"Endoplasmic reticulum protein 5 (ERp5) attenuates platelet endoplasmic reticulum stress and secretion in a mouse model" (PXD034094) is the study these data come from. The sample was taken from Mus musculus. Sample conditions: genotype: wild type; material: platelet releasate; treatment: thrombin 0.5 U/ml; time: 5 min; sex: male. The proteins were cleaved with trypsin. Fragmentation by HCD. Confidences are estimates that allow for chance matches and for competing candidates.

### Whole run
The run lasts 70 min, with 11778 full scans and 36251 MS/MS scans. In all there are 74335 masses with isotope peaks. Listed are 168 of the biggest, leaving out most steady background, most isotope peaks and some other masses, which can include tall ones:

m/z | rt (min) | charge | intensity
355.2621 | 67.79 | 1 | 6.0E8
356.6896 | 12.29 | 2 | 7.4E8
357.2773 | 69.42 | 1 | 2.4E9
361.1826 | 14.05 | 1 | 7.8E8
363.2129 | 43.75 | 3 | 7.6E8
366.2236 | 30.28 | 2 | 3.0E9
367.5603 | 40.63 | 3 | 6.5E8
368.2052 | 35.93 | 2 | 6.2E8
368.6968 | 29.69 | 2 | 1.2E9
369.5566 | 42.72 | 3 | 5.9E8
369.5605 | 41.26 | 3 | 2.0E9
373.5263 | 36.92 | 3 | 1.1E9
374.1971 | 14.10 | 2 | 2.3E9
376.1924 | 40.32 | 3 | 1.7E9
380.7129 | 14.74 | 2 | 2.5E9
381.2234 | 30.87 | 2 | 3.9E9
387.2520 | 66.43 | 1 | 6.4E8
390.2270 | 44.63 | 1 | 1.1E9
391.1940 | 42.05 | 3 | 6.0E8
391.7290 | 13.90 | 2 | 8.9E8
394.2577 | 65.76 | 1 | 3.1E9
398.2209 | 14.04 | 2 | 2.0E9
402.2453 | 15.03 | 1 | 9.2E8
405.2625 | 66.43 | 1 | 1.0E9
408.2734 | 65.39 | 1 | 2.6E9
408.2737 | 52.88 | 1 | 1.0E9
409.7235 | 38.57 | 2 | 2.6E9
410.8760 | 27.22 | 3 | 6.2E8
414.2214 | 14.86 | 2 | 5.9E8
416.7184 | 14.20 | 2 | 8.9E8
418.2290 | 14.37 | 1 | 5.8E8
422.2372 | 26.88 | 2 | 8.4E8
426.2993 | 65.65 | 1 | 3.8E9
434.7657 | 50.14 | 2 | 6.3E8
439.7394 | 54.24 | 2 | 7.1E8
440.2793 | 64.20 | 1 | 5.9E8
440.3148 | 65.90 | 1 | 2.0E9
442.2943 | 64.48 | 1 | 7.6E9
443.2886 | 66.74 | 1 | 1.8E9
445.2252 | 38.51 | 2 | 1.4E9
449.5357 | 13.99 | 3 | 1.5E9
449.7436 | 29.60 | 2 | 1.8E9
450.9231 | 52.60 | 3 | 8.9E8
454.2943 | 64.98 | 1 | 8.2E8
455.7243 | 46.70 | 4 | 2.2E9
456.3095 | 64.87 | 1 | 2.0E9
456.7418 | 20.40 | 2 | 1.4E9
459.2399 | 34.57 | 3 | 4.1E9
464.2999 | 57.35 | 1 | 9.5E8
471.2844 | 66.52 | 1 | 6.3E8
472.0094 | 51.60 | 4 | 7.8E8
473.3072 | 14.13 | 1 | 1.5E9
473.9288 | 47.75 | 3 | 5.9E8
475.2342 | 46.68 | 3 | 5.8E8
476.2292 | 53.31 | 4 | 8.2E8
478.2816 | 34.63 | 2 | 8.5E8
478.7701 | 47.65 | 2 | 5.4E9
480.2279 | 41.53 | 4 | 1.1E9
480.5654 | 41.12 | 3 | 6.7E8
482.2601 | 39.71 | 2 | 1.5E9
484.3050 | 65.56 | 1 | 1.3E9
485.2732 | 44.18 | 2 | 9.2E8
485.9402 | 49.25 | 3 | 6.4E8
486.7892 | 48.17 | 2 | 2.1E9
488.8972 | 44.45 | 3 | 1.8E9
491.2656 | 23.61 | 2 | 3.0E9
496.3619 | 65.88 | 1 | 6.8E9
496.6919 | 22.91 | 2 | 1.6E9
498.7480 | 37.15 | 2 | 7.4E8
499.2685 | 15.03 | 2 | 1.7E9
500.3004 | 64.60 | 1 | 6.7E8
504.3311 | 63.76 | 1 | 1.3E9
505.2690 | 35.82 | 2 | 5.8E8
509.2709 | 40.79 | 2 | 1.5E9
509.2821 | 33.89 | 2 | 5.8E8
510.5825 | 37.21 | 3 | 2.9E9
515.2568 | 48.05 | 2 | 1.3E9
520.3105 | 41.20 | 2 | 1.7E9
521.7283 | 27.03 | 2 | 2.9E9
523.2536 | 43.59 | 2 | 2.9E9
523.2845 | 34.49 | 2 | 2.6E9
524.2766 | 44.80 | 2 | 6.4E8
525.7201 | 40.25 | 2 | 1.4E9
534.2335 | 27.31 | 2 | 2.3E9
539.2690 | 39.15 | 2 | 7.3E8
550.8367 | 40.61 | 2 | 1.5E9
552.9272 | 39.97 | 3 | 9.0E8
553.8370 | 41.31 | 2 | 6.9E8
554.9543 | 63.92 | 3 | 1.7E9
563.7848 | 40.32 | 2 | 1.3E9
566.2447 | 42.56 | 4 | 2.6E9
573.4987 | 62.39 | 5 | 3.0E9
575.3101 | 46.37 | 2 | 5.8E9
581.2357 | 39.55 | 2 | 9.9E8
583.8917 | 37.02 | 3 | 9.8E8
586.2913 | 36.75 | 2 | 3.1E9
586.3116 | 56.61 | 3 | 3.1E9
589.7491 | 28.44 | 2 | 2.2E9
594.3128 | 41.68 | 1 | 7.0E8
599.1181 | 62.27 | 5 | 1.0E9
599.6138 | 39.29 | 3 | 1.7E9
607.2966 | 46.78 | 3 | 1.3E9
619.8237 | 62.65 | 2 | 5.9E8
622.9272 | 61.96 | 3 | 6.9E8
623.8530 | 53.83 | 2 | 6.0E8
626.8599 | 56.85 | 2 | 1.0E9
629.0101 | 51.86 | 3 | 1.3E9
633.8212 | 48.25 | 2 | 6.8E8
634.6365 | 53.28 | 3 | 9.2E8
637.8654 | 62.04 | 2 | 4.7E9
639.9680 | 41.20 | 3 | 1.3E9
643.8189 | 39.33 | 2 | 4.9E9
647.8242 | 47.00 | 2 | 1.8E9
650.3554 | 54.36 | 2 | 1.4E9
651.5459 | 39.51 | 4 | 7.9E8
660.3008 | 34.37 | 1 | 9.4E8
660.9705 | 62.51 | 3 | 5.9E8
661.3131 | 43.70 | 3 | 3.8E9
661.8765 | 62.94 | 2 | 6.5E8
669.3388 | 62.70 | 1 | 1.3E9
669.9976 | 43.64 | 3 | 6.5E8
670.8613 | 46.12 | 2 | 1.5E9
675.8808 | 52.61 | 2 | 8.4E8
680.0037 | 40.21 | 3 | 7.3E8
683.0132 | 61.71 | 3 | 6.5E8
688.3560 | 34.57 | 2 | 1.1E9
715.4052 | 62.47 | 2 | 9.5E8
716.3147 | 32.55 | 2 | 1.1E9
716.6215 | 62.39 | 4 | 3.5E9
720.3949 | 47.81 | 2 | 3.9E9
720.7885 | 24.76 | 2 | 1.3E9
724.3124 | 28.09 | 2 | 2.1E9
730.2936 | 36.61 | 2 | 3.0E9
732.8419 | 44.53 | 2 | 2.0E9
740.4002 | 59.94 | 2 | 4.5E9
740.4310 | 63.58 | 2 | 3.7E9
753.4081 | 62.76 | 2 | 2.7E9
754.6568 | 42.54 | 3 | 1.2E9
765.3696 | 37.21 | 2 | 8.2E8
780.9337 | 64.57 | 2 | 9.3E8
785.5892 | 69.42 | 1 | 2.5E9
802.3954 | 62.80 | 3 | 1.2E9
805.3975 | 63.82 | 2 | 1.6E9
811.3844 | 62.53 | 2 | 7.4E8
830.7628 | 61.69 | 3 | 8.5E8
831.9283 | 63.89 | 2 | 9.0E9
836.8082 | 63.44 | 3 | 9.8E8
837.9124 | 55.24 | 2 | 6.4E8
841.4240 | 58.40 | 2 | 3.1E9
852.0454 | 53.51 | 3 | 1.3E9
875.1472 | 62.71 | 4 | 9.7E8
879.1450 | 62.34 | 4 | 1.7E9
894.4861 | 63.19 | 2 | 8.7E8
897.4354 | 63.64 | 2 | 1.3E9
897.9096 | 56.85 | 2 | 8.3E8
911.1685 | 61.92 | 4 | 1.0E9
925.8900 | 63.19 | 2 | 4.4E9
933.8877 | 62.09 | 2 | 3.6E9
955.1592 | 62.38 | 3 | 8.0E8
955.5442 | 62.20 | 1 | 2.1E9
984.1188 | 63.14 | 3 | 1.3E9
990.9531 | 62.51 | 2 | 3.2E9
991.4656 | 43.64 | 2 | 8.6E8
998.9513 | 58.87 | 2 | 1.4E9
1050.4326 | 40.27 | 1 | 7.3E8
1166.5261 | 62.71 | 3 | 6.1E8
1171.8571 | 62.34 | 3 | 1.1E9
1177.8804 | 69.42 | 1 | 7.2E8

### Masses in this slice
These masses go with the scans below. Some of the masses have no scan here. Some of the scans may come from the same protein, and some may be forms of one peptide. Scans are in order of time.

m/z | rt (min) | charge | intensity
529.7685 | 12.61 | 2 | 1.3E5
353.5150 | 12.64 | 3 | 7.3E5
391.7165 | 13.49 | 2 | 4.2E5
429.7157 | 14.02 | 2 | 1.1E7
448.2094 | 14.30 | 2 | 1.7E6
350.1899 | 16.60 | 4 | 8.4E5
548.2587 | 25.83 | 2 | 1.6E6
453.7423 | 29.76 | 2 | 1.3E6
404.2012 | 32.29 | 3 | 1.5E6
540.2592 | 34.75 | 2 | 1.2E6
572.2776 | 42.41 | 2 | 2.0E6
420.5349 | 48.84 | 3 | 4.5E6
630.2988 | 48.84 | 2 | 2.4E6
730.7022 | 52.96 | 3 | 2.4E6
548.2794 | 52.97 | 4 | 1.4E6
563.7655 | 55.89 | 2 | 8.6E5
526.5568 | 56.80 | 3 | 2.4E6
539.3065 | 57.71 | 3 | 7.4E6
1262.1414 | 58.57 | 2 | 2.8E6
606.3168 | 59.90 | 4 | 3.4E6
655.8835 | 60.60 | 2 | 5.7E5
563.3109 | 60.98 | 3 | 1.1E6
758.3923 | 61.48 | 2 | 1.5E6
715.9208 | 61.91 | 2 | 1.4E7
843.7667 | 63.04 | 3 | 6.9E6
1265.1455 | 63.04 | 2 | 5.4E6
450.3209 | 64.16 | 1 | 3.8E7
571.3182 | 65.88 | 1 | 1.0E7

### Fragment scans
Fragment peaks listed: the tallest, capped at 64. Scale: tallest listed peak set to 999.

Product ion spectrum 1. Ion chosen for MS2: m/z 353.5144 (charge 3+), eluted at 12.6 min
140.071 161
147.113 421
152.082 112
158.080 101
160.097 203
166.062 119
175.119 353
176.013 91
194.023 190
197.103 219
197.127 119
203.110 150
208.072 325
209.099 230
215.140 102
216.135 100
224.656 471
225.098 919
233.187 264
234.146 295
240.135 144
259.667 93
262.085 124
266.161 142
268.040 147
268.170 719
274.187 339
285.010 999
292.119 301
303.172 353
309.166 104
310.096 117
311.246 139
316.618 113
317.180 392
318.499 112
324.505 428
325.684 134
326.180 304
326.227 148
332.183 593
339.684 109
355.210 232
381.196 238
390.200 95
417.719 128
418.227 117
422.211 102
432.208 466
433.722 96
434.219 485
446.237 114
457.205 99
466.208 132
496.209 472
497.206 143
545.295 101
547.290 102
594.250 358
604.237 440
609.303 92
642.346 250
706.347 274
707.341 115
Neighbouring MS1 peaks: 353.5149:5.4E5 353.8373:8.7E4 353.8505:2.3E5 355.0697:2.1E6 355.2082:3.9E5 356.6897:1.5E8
Call: SHKPLDM(ox)SK 99%
Interpreted peaks:
* 225.098 = b(2)
* 332.183 = p-CH4SO+++
* 496.209 = y(4)
* 432.208 = y(4)-CH4SO
* 324.505 = y(8)+++
* 147.113 = y(1)
* 234.146 = y(2)
* 706.347 = y(6)
* 642.346 = y(6)-CH4SO
* 197.103 = a(2)
* 417.719 = y(7)++
* 339.684 = b(6)++
* 545.295 = y(5)-CH4SO
* 216.135 = y(2)-H2O

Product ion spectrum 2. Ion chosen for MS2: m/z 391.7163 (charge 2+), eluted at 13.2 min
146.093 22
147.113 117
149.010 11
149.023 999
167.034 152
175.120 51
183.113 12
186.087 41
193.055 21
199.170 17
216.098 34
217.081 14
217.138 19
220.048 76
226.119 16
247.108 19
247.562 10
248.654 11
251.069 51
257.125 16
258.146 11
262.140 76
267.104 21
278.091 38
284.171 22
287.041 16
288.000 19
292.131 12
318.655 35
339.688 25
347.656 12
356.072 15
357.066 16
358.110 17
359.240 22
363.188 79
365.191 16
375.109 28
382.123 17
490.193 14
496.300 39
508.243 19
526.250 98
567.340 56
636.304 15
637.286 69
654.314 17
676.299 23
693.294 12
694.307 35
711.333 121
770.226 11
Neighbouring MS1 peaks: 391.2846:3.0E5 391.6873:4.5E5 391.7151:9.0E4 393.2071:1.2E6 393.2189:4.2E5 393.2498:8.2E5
Call: SQAHLAR 85%
Interpreted peaks:
* 567.340 = y(5)
* 175.120 = y(1)
* 496.300 = y(4)
* 216.098 = b(2)
* 339.688 = y(6)-NH3++
* 284.171 = y(5)++
* 359.240 = y(3)
* 248.654 = y(4)++
Likely also present: AGQYTDK/2 at m/z 391.69, with y(1) 147.113, b(3) 257.125, y(2) 262.140, y(3) 363.188, y(4) 526.250, y(5) 654.314, y(6) 711.333

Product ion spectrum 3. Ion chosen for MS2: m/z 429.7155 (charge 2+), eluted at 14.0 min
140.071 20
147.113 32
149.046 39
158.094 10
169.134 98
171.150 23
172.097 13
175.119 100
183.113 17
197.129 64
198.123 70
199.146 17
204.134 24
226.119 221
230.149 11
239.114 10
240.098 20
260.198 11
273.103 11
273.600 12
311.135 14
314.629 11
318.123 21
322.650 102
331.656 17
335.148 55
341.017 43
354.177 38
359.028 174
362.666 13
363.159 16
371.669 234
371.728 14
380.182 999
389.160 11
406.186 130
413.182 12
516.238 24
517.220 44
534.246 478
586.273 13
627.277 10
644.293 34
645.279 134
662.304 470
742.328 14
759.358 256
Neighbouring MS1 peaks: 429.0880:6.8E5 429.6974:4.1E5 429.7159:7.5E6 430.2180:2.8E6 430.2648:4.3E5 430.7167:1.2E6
Call: VPQQAC(cam)R 99%
Interpreted peaks:
* 380.182 = y(6)++
* 534.246 = y(4)
* 662.304 = y(5)
* 759.358 = y(6)
* 371.669 = y(6)-NH3++
* 226.119 = int(PQ)
* 645.279 = y(5)-NH3
* 406.186 = y(3)
* 175.119 = y(1)
* 169.134 = a(2)
* 198.123 = int(PQ-CO)
* 197.129 = b(2)
* 335.148 = y(2)
* 517.220 = y(4)-NH3
* 354.177 = int(PQQ)
* 516.238 = y(4)-H2O
* 318.123 = y(2)-NH3
* 331.656 = y(5)++
* 742.328 = y(6)-NH3
* 389.160 = y(3)-NH3
* 158.094 = y(1)-NH3

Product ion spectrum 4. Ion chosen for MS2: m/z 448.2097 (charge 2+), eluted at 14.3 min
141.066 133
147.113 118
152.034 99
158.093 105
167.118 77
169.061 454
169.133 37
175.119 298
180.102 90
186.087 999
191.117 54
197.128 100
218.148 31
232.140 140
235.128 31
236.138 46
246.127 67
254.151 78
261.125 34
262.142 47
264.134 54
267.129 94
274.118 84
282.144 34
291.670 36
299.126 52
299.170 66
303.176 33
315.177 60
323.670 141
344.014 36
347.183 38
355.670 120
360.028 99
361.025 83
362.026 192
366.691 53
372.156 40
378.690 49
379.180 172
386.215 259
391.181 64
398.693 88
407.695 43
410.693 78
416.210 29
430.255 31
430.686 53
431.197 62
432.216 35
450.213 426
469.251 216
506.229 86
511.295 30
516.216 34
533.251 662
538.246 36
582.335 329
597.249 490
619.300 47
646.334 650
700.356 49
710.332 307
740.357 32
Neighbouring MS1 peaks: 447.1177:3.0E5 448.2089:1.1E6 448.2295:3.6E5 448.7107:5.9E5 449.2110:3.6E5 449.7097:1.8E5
Call: GQIM(ox)AM(ox)GR 99%
Interpreted peaks:
* 186.087 = b(2)
* 533.251 = y(5)-CH4SO
* 646.334 = y(6)-CH4SO
* 597.249 = y(5)
* 169.061 = b(2)-NH3
* 450.213 = y(4)
* 710.332 = y(6)
* 175.119 = y(1)
* 386.215 = y(4)-CH4SO
* 379.180 = y(3)
* 323.670 = y(6)-CH4SO++
* 232.140 = y(2)
* 355.670 = y(6)++
* 158.093 = a(2)
* 267.129 = y(5)-CH4SO++
* 299.170 = b(3)
* 315.177 = y(3)-CH4SO
* 299.126 = y(5)++
* 261.125 = int(IM(ox))
* 282.144 = b(3)-NH3
* 416.210 = p-CH4SO++

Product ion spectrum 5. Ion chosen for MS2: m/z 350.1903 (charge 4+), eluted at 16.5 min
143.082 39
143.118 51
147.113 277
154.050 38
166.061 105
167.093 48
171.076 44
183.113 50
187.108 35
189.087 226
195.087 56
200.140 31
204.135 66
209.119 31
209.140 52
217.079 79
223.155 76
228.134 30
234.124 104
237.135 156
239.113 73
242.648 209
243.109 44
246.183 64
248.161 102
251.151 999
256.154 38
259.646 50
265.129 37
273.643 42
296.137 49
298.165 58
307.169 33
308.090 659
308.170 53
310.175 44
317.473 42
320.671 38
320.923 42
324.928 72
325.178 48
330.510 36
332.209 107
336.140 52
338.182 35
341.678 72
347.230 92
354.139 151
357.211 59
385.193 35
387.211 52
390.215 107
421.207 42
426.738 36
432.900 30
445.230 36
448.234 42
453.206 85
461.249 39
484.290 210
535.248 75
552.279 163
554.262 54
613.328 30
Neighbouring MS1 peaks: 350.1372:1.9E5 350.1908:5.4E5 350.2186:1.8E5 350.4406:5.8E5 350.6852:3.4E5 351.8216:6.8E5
Call: THGLHLNNHQVK 90%
Interpreted peaks:
* 147.113 = y(1)
* 239.113 = b(2)
* 324.928 = y(11)++++
* 246.183 = y(2)
* 357.211 = y(3)-NH3
* 387.211 = b(7)++
* 296.137 = b(3)
* 325.178 = y(11)++++ iso1
* 273.643 = b(5)++
* 256.154 = y(4)++
* 330.510 = y(8)+++
* 426.738 = y(7)++
* 209.119 = y(5)+++
* 432.900 = y(11)+++

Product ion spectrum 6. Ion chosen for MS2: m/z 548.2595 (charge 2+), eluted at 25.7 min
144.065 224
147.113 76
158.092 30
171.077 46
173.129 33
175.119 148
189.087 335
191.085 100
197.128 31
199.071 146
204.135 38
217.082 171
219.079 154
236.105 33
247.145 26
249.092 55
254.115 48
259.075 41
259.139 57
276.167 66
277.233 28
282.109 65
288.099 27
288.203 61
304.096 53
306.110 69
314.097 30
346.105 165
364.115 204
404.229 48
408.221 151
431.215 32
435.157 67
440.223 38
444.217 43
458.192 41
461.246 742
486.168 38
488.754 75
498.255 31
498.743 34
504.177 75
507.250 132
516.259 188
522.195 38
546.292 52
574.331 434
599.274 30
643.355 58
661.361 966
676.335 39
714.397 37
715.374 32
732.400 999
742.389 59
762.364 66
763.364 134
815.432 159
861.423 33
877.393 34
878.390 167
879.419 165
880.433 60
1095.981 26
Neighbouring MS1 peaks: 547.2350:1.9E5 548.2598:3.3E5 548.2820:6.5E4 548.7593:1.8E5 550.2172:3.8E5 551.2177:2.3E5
Call: DTM(ox)ASIGQTR 99%
Interpreted peaks:
* 732.400 = y(7)
* 661.361 = y(6)
* 461.246 = y(4)
* 574.331 = y(5)
* 189.087 = a(2)
* 364.115 = b(3)
* 516.259 = p-CH4SO++
* 217.082 = b(2)
* 346.105 = b(3)-H2O
* 815.432 = y(8)-CH4SO
* 219.079 = int(M(ox)A)
* 408.221 = y(8)-CH4SO++
* 175.119 = y(1)
* 199.071 = b(2)-H2O
* 191.085 = int(M(ox)A-CO)
* 504.177 = b(5)-H2O
* 306.110 = int(M(ox)AS)
* 435.157 = b(4)
* 276.167 = y(2)
* 643.355 = y(6)-H2O
* 259.139 = y(2)-NH3
* 249.092 = int(TM(ox))
* 404.229 = y(3)
* 444.217 = y(4)-NH3
* 440.223 = y(8)++
* 522.195 = b(5)
* 714.397 = y(7)-H2O
* 861.423 = y(8)-H2O
* 431.215 = y(8)-H2O++
* 715.374 = y(7)-NH3
* 158.092 = y(1)-NH3
* 288.099 = int(M(ox)AS-H2O)

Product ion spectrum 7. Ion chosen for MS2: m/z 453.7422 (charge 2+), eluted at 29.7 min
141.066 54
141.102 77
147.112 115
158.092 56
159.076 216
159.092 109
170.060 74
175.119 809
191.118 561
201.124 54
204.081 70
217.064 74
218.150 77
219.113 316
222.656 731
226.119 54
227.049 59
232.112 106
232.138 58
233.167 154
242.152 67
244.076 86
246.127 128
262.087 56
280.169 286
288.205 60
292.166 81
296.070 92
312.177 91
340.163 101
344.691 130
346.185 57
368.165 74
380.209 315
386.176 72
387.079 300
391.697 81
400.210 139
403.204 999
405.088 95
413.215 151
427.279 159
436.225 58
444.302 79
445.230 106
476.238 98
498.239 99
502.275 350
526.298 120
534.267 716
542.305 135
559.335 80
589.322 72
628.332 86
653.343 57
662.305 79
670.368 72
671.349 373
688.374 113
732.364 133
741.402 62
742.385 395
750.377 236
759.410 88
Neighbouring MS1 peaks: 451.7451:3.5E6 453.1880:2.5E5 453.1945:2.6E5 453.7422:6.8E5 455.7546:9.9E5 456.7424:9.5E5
Call: FAEDLRR 98%
Interpreted peaks:
* 175.119 = y(1)
* 191.118 = a(2)
* 742.385 = y(6)-NH3
* 671.349 = y(5)-NH3
* 219.113 = b(2)
* 380.209 = y(6)++
* 280.169 = y(4)++
* 427.279 = y(3)-NH3
* 542.305 = y(4)-NH3
* 732.364 = b(6)
* 344.691 = y(5)++
* 688.374 = y(5)
* 445.230 = p-NH3++
* 759.410 = y(6)
* 559.335 = y(4)
* 444.302 = y(3)
* 670.368 = y(5)-H2O
* 741.402 = y(6)-H2O
* 158.092 = y(1)-NH3

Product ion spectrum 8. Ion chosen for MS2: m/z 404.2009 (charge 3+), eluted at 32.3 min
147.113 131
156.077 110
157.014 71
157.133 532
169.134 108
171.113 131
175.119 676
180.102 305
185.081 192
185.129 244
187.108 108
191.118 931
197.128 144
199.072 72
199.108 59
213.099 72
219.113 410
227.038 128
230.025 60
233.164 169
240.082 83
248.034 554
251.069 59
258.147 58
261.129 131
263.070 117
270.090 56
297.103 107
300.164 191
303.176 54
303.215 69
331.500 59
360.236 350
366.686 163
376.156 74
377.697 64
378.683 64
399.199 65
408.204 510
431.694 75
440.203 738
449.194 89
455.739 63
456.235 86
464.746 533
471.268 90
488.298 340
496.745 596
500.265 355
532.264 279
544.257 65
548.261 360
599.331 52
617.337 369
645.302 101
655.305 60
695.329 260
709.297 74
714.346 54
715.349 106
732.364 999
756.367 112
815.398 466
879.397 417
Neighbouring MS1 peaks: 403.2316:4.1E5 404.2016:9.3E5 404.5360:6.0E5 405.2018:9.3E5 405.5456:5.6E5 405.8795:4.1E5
Call: FALM(ox)DEQGKR 99%
Interpreted peaks:
* 732.364 = y(6)
* 191.118 = a(2)
* 440.203 = y(7)++
* 175.119 = y(1)
* 496.745 = y(8)++
* 464.746 = y(8)-CH4SO++
* 157.133 = int(AL-CO)
* 408.204 = y(7)-CH4SO++
* 815.398 = y(7)-CH4SO
* 879.397 = y(7)
* 219.113 = b(2)
* 617.337 = y(5)
* 500.265 = y(9)-CH4SO++
* 360.236 = y(3)
* 488.298 = y(4)
* 532.264 = y(9)++
* 185.129 = int(AL)
* 300.164 = y(5)-H2O++
* 366.686 = y(6)++
* 261.129 = int(LM(ox))
* 263.070 = int(M(ox)D)
* 471.268 = y(4)-NH3
* 431.694 = y(7)-NH3++
* 376.156 = int(LM(ox)D)
* 303.215 = y(2)
* 331.500 = y(8)+++
* 599.331 = y(5)-H2O

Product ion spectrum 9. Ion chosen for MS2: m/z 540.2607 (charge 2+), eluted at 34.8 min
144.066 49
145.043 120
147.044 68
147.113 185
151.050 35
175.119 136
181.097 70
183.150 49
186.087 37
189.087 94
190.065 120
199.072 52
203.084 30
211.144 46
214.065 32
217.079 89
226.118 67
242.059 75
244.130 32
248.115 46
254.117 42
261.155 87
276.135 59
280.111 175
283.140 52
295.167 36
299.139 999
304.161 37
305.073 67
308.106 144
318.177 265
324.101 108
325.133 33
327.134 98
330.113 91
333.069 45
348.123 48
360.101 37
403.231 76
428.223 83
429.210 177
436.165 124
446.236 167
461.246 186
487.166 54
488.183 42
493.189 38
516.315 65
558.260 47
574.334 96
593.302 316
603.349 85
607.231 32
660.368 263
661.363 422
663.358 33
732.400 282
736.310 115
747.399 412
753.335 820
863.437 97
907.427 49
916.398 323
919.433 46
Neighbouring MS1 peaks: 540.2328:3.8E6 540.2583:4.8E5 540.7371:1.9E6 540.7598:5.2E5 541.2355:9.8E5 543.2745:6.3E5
Relative to scan 6, this peptide measures about 16.00 Da lighter. Recurring here: scan 6's b(2), y(1), y(4), y(5), y(6) and y(7). Shifted by that mass: scan 6's b(3) to 348.123.
Call: DTMASIGQTR 99%
Interpreted peaks:
* 661.363 = y(6)
* 732.400 = y(7)
* 461.246 = y(4)
* 175.119 = y(1)
* 863.437 = y(8)
* 574.334 = y(5)
* 189.087 = a(2)
* 330.113 = b(3)-H2O
* 217.079 = b(2)
* 199.072 = b(2)-H2O
* 348.123 = b(3)
* 488.183 = b(5)-H2O
Likely also present: YYC(cam)FQGNK/2 at m/z 540.23, with y(1) 147.113, y(2) 261.155, y(3) 318.177, b(2) 327.134, y(4) 446.236, b(3) 487.166, y(5) 593.302, y(6) 753.335, y(7) 916.398

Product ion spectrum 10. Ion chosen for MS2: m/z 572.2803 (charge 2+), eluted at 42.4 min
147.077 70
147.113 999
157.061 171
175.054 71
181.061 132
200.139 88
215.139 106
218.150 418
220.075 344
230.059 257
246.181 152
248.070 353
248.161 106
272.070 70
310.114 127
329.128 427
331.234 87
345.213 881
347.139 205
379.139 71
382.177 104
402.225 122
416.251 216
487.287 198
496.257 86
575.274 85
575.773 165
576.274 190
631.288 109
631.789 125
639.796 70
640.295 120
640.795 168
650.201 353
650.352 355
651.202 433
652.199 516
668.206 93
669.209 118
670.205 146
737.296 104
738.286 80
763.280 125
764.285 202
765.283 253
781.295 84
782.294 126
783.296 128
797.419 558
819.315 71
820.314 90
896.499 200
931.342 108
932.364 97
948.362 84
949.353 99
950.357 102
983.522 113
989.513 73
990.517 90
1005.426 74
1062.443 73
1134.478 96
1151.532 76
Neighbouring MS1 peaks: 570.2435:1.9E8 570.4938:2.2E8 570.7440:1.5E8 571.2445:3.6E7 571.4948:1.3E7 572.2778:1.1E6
Call: C(cam)SVFYAAPTK 99%
Interpreted peaks:
* 147.113 = y(1)
* 345.213 = y(3)
* 797.419 = y(7)
* 329.128 = b(3)-H2O
* 650.352 = y(6)
* 248.070 = b(2)
* 220.075 = a(2)
* 230.059 = b(2)-H2O
* 416.251 = y(4)
* 347.139 = b(3)
* 487.287 = y(5)
* 983.522 = y(9)
* 248.161 = y(2)
* 382.177 = int(FYA)

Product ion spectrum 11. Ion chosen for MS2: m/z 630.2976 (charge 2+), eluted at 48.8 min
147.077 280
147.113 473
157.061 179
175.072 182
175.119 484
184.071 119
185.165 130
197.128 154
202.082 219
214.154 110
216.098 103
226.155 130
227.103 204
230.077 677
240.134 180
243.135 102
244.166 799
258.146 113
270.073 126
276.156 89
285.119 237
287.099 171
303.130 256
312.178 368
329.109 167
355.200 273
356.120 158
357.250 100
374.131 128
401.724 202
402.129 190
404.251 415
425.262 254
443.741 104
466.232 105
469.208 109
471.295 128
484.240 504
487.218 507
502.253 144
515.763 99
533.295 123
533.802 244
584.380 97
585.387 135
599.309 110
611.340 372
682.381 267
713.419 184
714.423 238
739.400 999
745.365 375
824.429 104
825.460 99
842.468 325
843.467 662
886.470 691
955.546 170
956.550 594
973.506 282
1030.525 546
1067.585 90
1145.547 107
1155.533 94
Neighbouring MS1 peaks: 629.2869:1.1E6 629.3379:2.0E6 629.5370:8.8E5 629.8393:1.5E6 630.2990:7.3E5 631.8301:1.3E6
Call: NDGSFGAWLHR 99%
Interpreted peaks:
* 739.400 = y(6)
* 886.470 = y(7)
* 230.077 = b(2)
* 1030.525 = y(9)
* 175.119 = y(1)
* 611.340 = y(4)
* 312.178 = y(2)
* 973.506 = y(8)
* 682.381 = y(5)
* 425.262 = y(3)
* 202.082 = a(2)
* 287.099 = b(3)
* 356.120 = b(4)-H2O
* 374.131 = b(4)
* 270.073 = b(3)-NH3
* 1145.547 = y(10)
* 443.741 = y(7)++
* 515.763 = y(9)++

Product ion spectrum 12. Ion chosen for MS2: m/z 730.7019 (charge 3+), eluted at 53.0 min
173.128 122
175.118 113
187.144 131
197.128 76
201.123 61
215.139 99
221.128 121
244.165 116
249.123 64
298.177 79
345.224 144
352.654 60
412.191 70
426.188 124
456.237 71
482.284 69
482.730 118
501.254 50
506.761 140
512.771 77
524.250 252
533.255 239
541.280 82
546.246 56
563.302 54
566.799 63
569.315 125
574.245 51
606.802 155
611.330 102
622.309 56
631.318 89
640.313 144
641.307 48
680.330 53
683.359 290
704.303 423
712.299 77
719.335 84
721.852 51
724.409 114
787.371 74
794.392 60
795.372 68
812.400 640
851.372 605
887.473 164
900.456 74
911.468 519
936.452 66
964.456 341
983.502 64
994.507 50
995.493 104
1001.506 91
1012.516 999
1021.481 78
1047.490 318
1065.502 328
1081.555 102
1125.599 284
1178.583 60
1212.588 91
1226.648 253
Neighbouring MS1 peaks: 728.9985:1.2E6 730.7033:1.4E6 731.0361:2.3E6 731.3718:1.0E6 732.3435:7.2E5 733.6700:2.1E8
Call: M(ox)RPSTDFLTITVENSHGLR 99%
Interpreted peaks:
* 1012.516 = y(9)
* 812.400 = y(7)
* 851.372 = b(7)
* 911.468 = y(8)
* 704.303 = b(6)
* 964.456 = b(8)
* 1065.502 = b(9)
* 1047.490 = b(9)-H2O
* 683.359 = y(6)
* 1125.599 = y(10)
* 1226.648 = y(11)
* 524.250 = b(9)-H2O++
* 533.255 = b(9)++
* 345.224 = y(3)
* 506.761 = y(9)++
* 187.144 = int(LT-CO)
* 569.315 = y(5)
* 426.188 = b(7)++
* 173.128 = int(TV-CO)
* 482.730 = b(8)++
* 175.118 = y(1)
* 995.493 = y(9)-NH3
* 215.139 = int(LT)
* 1001.506 = b(9)-CH4SO
* 631.318 = b(11)-H2O++
* 197.128 = int(LT-H2O)
* 787.371 = b(7)-CH4SO
* 900.456 = b(8)-CH4SO
* 456.237 = y(8)++
* 482.284 = y(4)
* 795.372 = y(7)-NH3
* 201.123 = int(TV)
* 1178.583 = b(10)
* 352.654 = b(6)++
* 794.392 = y(7)-H2O
* 563.302 = y(10)++
* 994.507 = y(9)-H2O

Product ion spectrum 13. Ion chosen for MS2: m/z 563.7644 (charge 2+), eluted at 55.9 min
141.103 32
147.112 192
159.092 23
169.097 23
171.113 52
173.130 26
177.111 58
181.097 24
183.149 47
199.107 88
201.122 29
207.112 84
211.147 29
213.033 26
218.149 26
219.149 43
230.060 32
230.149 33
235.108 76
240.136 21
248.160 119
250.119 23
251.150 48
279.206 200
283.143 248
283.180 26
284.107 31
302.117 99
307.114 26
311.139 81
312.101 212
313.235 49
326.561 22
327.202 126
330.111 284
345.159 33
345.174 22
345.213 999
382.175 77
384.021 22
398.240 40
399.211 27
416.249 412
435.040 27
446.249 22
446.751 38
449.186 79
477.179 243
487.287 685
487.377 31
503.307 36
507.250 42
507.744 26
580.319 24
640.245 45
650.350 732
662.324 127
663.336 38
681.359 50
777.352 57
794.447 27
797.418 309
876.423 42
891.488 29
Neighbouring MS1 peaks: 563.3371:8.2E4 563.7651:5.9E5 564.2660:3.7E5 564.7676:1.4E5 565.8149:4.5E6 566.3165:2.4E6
Against scan 10, this peptide measures about 17.03 Da lighter. Shared peaks include that scan's y(1), y(2), y(3), y(4), y(5), y(6) and y(7). Moved by the same mass: that scan's b(3) to 330.111.
Call: C(pyrocam)SVFYAAPTK 75%
Interpreted peaks:
* 345.213 = y(3)
* 650.350 = y(6)
* 487.287 = y(5)
* 416.249 = y(4)
* 797.418 = y(7)
* 330.111 = b(3)
* 283.143 = int(FY-CO)
* 477.179 = b(4)
* 312.101 = b(3)-H2O
* 147.112 = y(1)
* 327.202 = y(3)-H2O
* 248.160 = y(2)
* 302.117 = a(3)
* 199.107 = int(PT)
* 207.112 = int(YA-CO)
* 311.139 = int(FY)
* 449.186 = a(4)
* 382.175 = int(FYA)
* 235.108 = int(YA)
* 171.113 = int(PT-CO)
* 640.245 = b(5)
* 398.240 = y(4)-H2O
* 230.149 = y(2)-H2O
* 141.103 = int(AP-CO)
* 399.211 = y(7)++
* 213.033 = b(2)-H2O
* 181.097 = int(PT-H2O)
* 169.097 = int(AP)
* 240.136 = int(AAP)

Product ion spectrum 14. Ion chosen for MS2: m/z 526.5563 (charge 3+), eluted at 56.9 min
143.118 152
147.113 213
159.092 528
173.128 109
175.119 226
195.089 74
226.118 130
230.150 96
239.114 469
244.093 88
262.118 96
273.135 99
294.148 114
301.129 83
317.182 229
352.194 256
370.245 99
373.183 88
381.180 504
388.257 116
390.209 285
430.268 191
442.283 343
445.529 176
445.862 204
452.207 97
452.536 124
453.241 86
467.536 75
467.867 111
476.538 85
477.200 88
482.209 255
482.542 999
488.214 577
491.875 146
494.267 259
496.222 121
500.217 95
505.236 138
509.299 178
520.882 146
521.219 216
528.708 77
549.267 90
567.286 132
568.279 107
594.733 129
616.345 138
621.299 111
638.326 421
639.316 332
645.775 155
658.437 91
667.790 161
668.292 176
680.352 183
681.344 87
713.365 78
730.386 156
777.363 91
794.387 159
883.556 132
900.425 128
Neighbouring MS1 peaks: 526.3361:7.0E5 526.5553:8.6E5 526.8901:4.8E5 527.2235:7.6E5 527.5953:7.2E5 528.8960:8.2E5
Call: none found
Seems to contain ions of: THITNAFNWLSM(ox)K/3 at m/z 526.93, with y(1) 147.113, b(2) 239.114, y(2) 294.148, y(3) 381.180, y(4) 494.267, b(5) 567.286, b(6) 638.326, y(6) 794.387

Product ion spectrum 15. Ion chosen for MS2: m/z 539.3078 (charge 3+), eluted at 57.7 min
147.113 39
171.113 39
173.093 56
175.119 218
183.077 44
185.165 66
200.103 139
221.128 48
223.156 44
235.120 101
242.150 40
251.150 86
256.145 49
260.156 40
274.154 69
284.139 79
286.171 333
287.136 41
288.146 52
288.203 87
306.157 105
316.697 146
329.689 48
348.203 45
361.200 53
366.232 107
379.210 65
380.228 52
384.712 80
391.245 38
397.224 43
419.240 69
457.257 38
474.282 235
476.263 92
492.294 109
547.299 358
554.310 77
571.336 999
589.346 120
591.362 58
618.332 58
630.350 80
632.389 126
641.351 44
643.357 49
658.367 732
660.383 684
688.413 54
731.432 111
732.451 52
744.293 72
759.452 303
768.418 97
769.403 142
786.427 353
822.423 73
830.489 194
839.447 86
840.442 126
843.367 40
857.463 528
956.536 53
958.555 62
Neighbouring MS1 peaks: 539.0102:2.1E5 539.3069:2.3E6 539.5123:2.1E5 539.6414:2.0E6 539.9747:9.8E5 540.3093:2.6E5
Call: APHIQLVAQSPWLR 99%
Interpreted peaks:
* 571.336 = y(4)
* 658.367 = y(5)
* 660.383 = b(6)
* 857.463 = y(7)
* 547.299 = b(5)
* 786.427 = y(6)
* 286.171 = y(4)++
* 759.452 = b(7)
* 474.282 = y(3)
* 175.119 = y(1)
* 830.489 = b(8)
* 769.403 = y(6)-NH3
* 200.103 = int(AQ)
* 632.389 = a(6)
* 840.442 = y(7)-NH3
* 589.346 = int(PHIQL)
* 492.294 = int(HIQL)
* 306.157 = b(3)
* 235.120 = int(PH)
* 768.418 = y(6)-H2O
* 476.263 = int(PHIQ)
* 288.203 = y(2)
* 251.150 = int(HI)
* 839.447 = y(7)-H2O
* 384.712 = y(6)-H2O++
* 284.139 = int(PW)
* 554.310 = y(4)-NH3
* 274.154 = b(5)++
* 419.240 = b(4)
* 379.210 = int(HIQ)
* 958.555 = b(9)
* 688.413 = int(PHIQLV)
* 956.536 = y(8)
* 380.228 = b(7)++
* 288.146 = b(3)-H2O
* 643.357 = b(6)-NH3
* 256.145 = int(PW-CO)
* 329.689 = y(5)++
* 348.203 = int(PHI)
* 223.156 = int(HI-CO)
* 397.224 = int(PWL)
* 287.136 = int(AQS)
* 242.150 = int(IQ)
* 171.113 = int(VA)
* 391.245 = a(4)
* 457.257 = y(3)-NH3

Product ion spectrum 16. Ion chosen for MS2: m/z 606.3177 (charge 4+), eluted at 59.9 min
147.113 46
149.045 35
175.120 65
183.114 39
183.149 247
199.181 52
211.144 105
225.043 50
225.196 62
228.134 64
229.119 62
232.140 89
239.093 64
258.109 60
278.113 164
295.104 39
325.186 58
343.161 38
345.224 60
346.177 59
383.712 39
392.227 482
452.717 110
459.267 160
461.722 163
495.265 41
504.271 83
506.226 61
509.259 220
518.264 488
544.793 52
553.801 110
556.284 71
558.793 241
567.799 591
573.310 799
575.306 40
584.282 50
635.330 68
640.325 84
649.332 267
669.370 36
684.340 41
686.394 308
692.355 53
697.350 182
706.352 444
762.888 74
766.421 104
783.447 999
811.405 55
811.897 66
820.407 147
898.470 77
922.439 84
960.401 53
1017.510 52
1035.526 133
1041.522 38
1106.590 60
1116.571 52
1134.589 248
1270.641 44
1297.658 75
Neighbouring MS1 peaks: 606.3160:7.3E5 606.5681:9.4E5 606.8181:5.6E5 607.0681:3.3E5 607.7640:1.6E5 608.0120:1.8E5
Call: EGAIHREELVYNLDPLNNLGR 99%
Interpreted peaks:
* 783.447 = y(7)
* 573.310 = y(5)
* 567.799 = b(10)++
* 518.264 = b(9)++
* 392.227 = y(7)++
* 706.352 = b(12)++
* 686.394 = y(6)
* 649.332 = b(11)++
* 1134.589 = b(10)
* 183.149 = int(PL-CO)
* 558.793 = b(10)-H2O++
* 509.259 = b(9)-H2O++
* 697.350 = b(12)-H2O++
* 278.113 = int(YN)
* 461.722 = b(8)++
* 459.267 = y(4)
* 820.407 = b(14)++
* 1035.526 = b(9)
* 452.717 = b(8)-H2O++
* 211.144 = int(PL)
* 766.421 = y(7)-NH3
* 232.140 = y(2)
* 922.439 = b(8)
* 640.325 = b(11)-H2O++
* 898.470 = y(8)
* 1297.658 = b(11)
* 762.888 = b(13)++
* 556.284 = y(5)-NH3
* 811.897 = b(14)-NH3++
* 175.120 = y(1)
* 228.134 = int(NL)
* 229.119 = int(LD)
* 506.226 = int(YNLD)
* 258.109 = b(3)
* 345.224 = y(3)
* 1106.590 = a(10)
* 325.186 = int(PLN)
* 811.405 = b(14)-H2O++
* 1116.571 = b(10)-H2O
* 1017.510 = b(9)-H2O
* 383.712 = y(7)-NH3++
* 343.161 = int(NLD)
* 669.370 = y(6)-NH3

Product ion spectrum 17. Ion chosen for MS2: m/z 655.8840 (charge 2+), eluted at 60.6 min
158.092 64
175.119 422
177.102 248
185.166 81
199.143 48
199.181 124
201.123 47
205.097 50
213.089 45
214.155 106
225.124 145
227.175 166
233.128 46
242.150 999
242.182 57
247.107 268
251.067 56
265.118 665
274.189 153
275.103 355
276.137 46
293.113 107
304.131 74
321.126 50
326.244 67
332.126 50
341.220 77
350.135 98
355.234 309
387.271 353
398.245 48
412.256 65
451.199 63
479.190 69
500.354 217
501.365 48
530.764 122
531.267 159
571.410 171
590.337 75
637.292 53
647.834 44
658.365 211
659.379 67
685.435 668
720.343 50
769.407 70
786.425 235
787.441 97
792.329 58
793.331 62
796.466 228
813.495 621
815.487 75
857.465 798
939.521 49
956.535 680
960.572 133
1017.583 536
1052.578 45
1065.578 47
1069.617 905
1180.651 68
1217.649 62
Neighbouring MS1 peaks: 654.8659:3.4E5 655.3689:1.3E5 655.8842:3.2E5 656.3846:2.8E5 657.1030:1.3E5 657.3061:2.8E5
Against scan 15, this peptide measures about 305.15 Da lighter. Shared peaks include that scan's y(1), y(5), y(6), y(7) and y(8). Moved by the same mass: scan 15's b(5) to 242.150 (b(2) here), b(6) to 355.234 (b(3) here).
Call: IQLVAQSPWLR 99%
Interpreted peaks:
* 242.150 = b(2)
* 1069.617 = y(9)
* 857.465 = y(7)
* 956.535 = y(8)
* 175.119 = y(1)
* 355.234 = b(3)
* 786.425 = y(6)
* 658.365 = y(5)
* 225.124 = b(2)-NH3
* 214.155 = a(2)
* 341.220 = int(QLV)
* 590.337 = y(10)-H2O++
* 769.407 = y(6)-NH3
* 1180.651 = y(10)-NH3
* 412.256 = int(QLVA)
* 158.092 = y(1)-NH3

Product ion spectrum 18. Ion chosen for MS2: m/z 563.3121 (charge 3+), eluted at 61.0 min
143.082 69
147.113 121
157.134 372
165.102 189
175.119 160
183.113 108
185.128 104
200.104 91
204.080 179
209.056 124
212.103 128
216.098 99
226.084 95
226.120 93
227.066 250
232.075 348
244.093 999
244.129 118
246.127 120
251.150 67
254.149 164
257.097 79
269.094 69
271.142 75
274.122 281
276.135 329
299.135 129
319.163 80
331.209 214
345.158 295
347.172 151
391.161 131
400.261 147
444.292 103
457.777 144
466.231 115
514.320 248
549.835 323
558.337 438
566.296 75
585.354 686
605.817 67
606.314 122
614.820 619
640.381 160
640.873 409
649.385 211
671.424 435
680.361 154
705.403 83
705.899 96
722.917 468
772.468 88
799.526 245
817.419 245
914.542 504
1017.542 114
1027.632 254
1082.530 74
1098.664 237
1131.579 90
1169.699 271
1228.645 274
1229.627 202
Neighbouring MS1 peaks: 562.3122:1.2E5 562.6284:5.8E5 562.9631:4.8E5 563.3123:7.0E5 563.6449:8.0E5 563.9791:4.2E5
Call: DQFQAALDKINIGVR 90%
Interpreted peaks:
* 244.093 = b(2)
* 585.354 = y(11)++
* 914.542 = y(8)
* 722.917 = y(13)++
* 558.337 = y(5)
* 671.424 = y(6)
* 640.873 = y(12)-NH3++
* 157.134 = int(AL-CO)
* 276.135 = int(QF)
* 549.835 = y(10)++
* 1169.699 = y(11)
* 1027.632 = y(9)
* 227.066 = b(2)-NH3
* 514.320 = y(9)++
* 1098.664 = y(10)
* 331.209 = y(3)
* 649.385 = y(12)++
* 640.381 = y(12)-H2O++
* 175.119 = y(1)
* 347.172 = int(FQA)
* 400.261 = y(7)++
* 457.777 = y(8)++
* 391.161 = b(3)
* 244.129 = int(DK)
* 185.128 = int(AL)
* 444.292 = y(4)
* 216.098 = a(2)
* 226.084 = b(2)-H2O
* 200.104 = int(QA)
* 271.142 = int(QAA)
* 143.082 = int(AA)

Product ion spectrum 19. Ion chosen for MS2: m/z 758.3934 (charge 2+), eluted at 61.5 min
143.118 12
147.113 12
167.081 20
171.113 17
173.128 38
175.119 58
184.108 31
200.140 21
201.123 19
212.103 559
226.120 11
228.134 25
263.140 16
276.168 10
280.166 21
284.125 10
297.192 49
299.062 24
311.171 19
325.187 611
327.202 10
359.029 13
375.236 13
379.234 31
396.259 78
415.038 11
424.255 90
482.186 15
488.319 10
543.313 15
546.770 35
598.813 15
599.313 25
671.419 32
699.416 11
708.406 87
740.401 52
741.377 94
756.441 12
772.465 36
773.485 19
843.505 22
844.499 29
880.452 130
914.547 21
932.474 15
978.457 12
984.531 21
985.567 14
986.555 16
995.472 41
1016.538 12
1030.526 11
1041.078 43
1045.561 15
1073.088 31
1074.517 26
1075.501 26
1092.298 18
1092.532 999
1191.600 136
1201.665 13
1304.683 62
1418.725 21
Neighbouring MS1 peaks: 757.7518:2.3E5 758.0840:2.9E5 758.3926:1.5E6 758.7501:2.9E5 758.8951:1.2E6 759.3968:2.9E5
Call: PNIVPDGDFSSLVR 99%
Interpreted peaks:
* 1092.532 = y(10)
* 325.187 = b(3)
* 212.103 = b(2)
* 1191.600 = y(11)
* 880.452 = y(8)
* 424.255 = b(4)
* 708.406 = y(6)
* 396.259 = a(4)
* 1304.683 = y(12)
* 175.119 = y(1)
* 297.192 = a(3)
* 995.472 = y(9)
* 173.128 = int(SL-CO)
* 546.770 = y(10)++
* 184.108 = a(2)
* 1074.517 = y(10)-H2O
* 1075.501 = y(10)-NH3
* 228.134 = int(NI)
* 1418.725 = y(13)
* 200.140 = int(NI-CO)
* 201.123 = int(SL)
* 978.457 = y(9)-NH3
* 327.202 = int(NIV)

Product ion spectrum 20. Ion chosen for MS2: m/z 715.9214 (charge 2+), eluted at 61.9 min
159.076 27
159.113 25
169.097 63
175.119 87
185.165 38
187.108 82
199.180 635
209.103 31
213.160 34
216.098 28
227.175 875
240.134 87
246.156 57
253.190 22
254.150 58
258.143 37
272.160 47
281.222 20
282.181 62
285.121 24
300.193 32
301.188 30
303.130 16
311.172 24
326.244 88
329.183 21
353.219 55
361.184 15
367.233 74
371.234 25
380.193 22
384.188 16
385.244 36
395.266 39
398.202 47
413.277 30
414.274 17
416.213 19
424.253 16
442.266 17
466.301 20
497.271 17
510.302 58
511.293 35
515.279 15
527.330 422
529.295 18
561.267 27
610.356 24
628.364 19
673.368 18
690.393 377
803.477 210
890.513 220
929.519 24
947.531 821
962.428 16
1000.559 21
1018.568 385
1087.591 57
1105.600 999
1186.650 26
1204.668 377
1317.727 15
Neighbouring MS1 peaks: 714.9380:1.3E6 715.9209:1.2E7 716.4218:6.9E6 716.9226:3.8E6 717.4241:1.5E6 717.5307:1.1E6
Call: LLVSAGSLYPAIAR 99%
Interpreted peaks:
* 1105.600 = y(11)
* 227.175 = b(2)
* 947.531 = y(9)
* 199.180 = a(2)
* 527.330 = y(5)
* 1018.568 = y(10)
* 690.393 = y(6)
* 1204.668 = y(12)
* 890.513 = y(8)
* 803.477 = y(7)
* 326.244 = b(3)
* 240.134 = int(VSA-H2O)
* 175.119 = y(1)
* 187.108 = int(VS)
* 169.097 = int(PA)
* 282.181 = int(PAI)
* 510.302 = y(5)-NH3
* 246.156 = y(2)
* 1087.591 = y(11)-H2O
* 353.219 = int(PAIA)
* 395.266 = b(4)-H2O
* 185.165 = int(LV-CO)
* 258.143 = int(VSA)
* 213.160 = int(LV)
* 300.193 = int(LVS)
* 413.277 = b(4)
* 216.098 = int(SAG)
* 159.076 = int(SA)
* 1186.650 = y(12)-H2O
* 159.113 = int(VS-CO)
* 929.519 = y(9)-H2O
* 610.356 = b(7)-H2O
* 1000.559 = y(10)-H2O
* 329.183 = int(AGSL)
* 466.301 = b(5)-H2O
* 628.364 = b(7)
* 673.368 = y(6)-NH3
* 303.130 = int(SAGS)

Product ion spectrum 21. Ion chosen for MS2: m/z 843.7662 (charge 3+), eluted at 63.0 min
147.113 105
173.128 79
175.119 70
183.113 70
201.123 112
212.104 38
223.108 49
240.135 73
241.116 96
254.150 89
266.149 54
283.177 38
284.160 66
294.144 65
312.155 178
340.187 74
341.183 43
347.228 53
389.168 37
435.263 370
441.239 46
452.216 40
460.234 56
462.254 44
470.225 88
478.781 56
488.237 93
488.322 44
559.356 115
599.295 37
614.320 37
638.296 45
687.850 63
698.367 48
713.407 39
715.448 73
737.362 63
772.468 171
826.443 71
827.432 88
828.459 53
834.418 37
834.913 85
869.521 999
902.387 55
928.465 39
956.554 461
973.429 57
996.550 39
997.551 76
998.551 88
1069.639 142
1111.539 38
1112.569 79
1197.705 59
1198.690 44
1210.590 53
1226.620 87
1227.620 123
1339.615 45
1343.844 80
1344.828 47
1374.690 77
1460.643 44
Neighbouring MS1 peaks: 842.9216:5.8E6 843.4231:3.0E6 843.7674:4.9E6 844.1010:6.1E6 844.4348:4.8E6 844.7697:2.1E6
Call: VTASEPLETMGSEGALSPGGVASLLR 99%
Interpreted peaks:
* 869.521 = y(9)
* 956.554 = y(10)
* 435.263 = y(9)++
* 772.468 = y(8)
* 1069.639 = y(11)
* 559.356 = y(5)
* 201.123 = b(2)
* 488.237 = b(5)
* 254.150 = b(3)-H2O
* 470.225 = b(5)-H2O
* 173.128 = a(2)
* 340.187 = int(EPL)
* 715.448 = y(7)
* 175.119 = y(1)
* 183.113 = b(2)-H2O
* 1197.705 = y(13)
* 478.781 = y(10)++
* 698.367 = b(7)
* 488.322 = y(4)
* 341.183 = b(4)-H2O
* 928.465 = b(9)
* 212.104 = int(PGG)
* 389.168 = int(TASE)

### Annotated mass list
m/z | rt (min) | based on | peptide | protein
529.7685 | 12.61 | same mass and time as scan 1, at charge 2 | SHKPLDM(ox)SK | C4b (or a close relative)
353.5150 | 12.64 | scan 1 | SHKPLDM(ox)SK | C4b (or a close relative)
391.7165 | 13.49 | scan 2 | SQAHLAR | C4b
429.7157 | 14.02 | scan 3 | VPQQAC(cam)R | C4b (or a close relative)
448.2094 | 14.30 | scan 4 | GQIM(ox)AM(ox)GR | C4b
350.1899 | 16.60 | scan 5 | THGLHLNNHQVK | C4b
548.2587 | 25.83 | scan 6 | DTM(ox)ASIGQTR | C4b (or a close relative)
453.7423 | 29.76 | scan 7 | FAEDLRR | C4b (or a close relative)
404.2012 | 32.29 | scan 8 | FALM(ox)DEQGKR | C4b (or a close relative)
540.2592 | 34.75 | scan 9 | DTMASIGQTR | C4b (or a close relative)
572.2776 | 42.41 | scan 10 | C(cam)SVFYAAPTK | C4b (or a close relative)
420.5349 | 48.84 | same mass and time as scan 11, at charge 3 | NDGSFGAWLHR | C4b
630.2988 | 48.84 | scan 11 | NDGSFGAWLHR | C4b
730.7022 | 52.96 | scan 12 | M(ox)RPSTDFLTITVENSHGLR | C4b (or a close relative)
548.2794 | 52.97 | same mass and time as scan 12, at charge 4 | M(ox)RPSTDFLTITVENSHGLR | C4b (or a close relative)
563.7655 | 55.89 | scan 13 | C(pyrocam)SVFYAAPTK (uncertain) | C4b (or a close relative), if the peptide is right
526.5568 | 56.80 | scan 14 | no label | -
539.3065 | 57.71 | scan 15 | APHIQLVAQSPWLR | C4b
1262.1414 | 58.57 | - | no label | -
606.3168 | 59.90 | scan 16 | EGAIHREELVYNLDPLNNLGR | C4b
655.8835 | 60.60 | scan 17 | IQLVAQSPWLR | C4b (or a close relative)
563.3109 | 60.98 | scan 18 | DQFQAALDKINIGVR | C4b (or a close relative)
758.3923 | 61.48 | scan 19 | PNIVPDGDFSSLVR | C4b
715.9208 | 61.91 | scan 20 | LLVSAGSLYPAIAR | C4b
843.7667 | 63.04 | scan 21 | VTASEPLETMGSEGALSPGGVASLLR | C4b
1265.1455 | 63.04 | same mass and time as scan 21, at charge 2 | VTASEPLETMGSEGALSPGGVASLLR | C4b
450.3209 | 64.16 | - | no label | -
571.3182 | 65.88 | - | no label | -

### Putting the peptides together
- Scans 1, 2, 3, 4, 5, 6, 7, 8, 9, 10, 11, 12, 15, 16, 17, 18, 19, 20 and 21: 18 peptides of Complement C4-B (C4b, P01029). These scans cover residues 103-116, 165-183, 282-291, 315-329, 443-456, 511-518, 613-621, 721-727, 736-742, 747-753, 932-952, 962-1001, 1058-1068, 1337-1348, 1560-1569 and 1650-1659 of its 1738 residues. 9 of the peptides could also come from a close relative. Scan 13 may belong here too.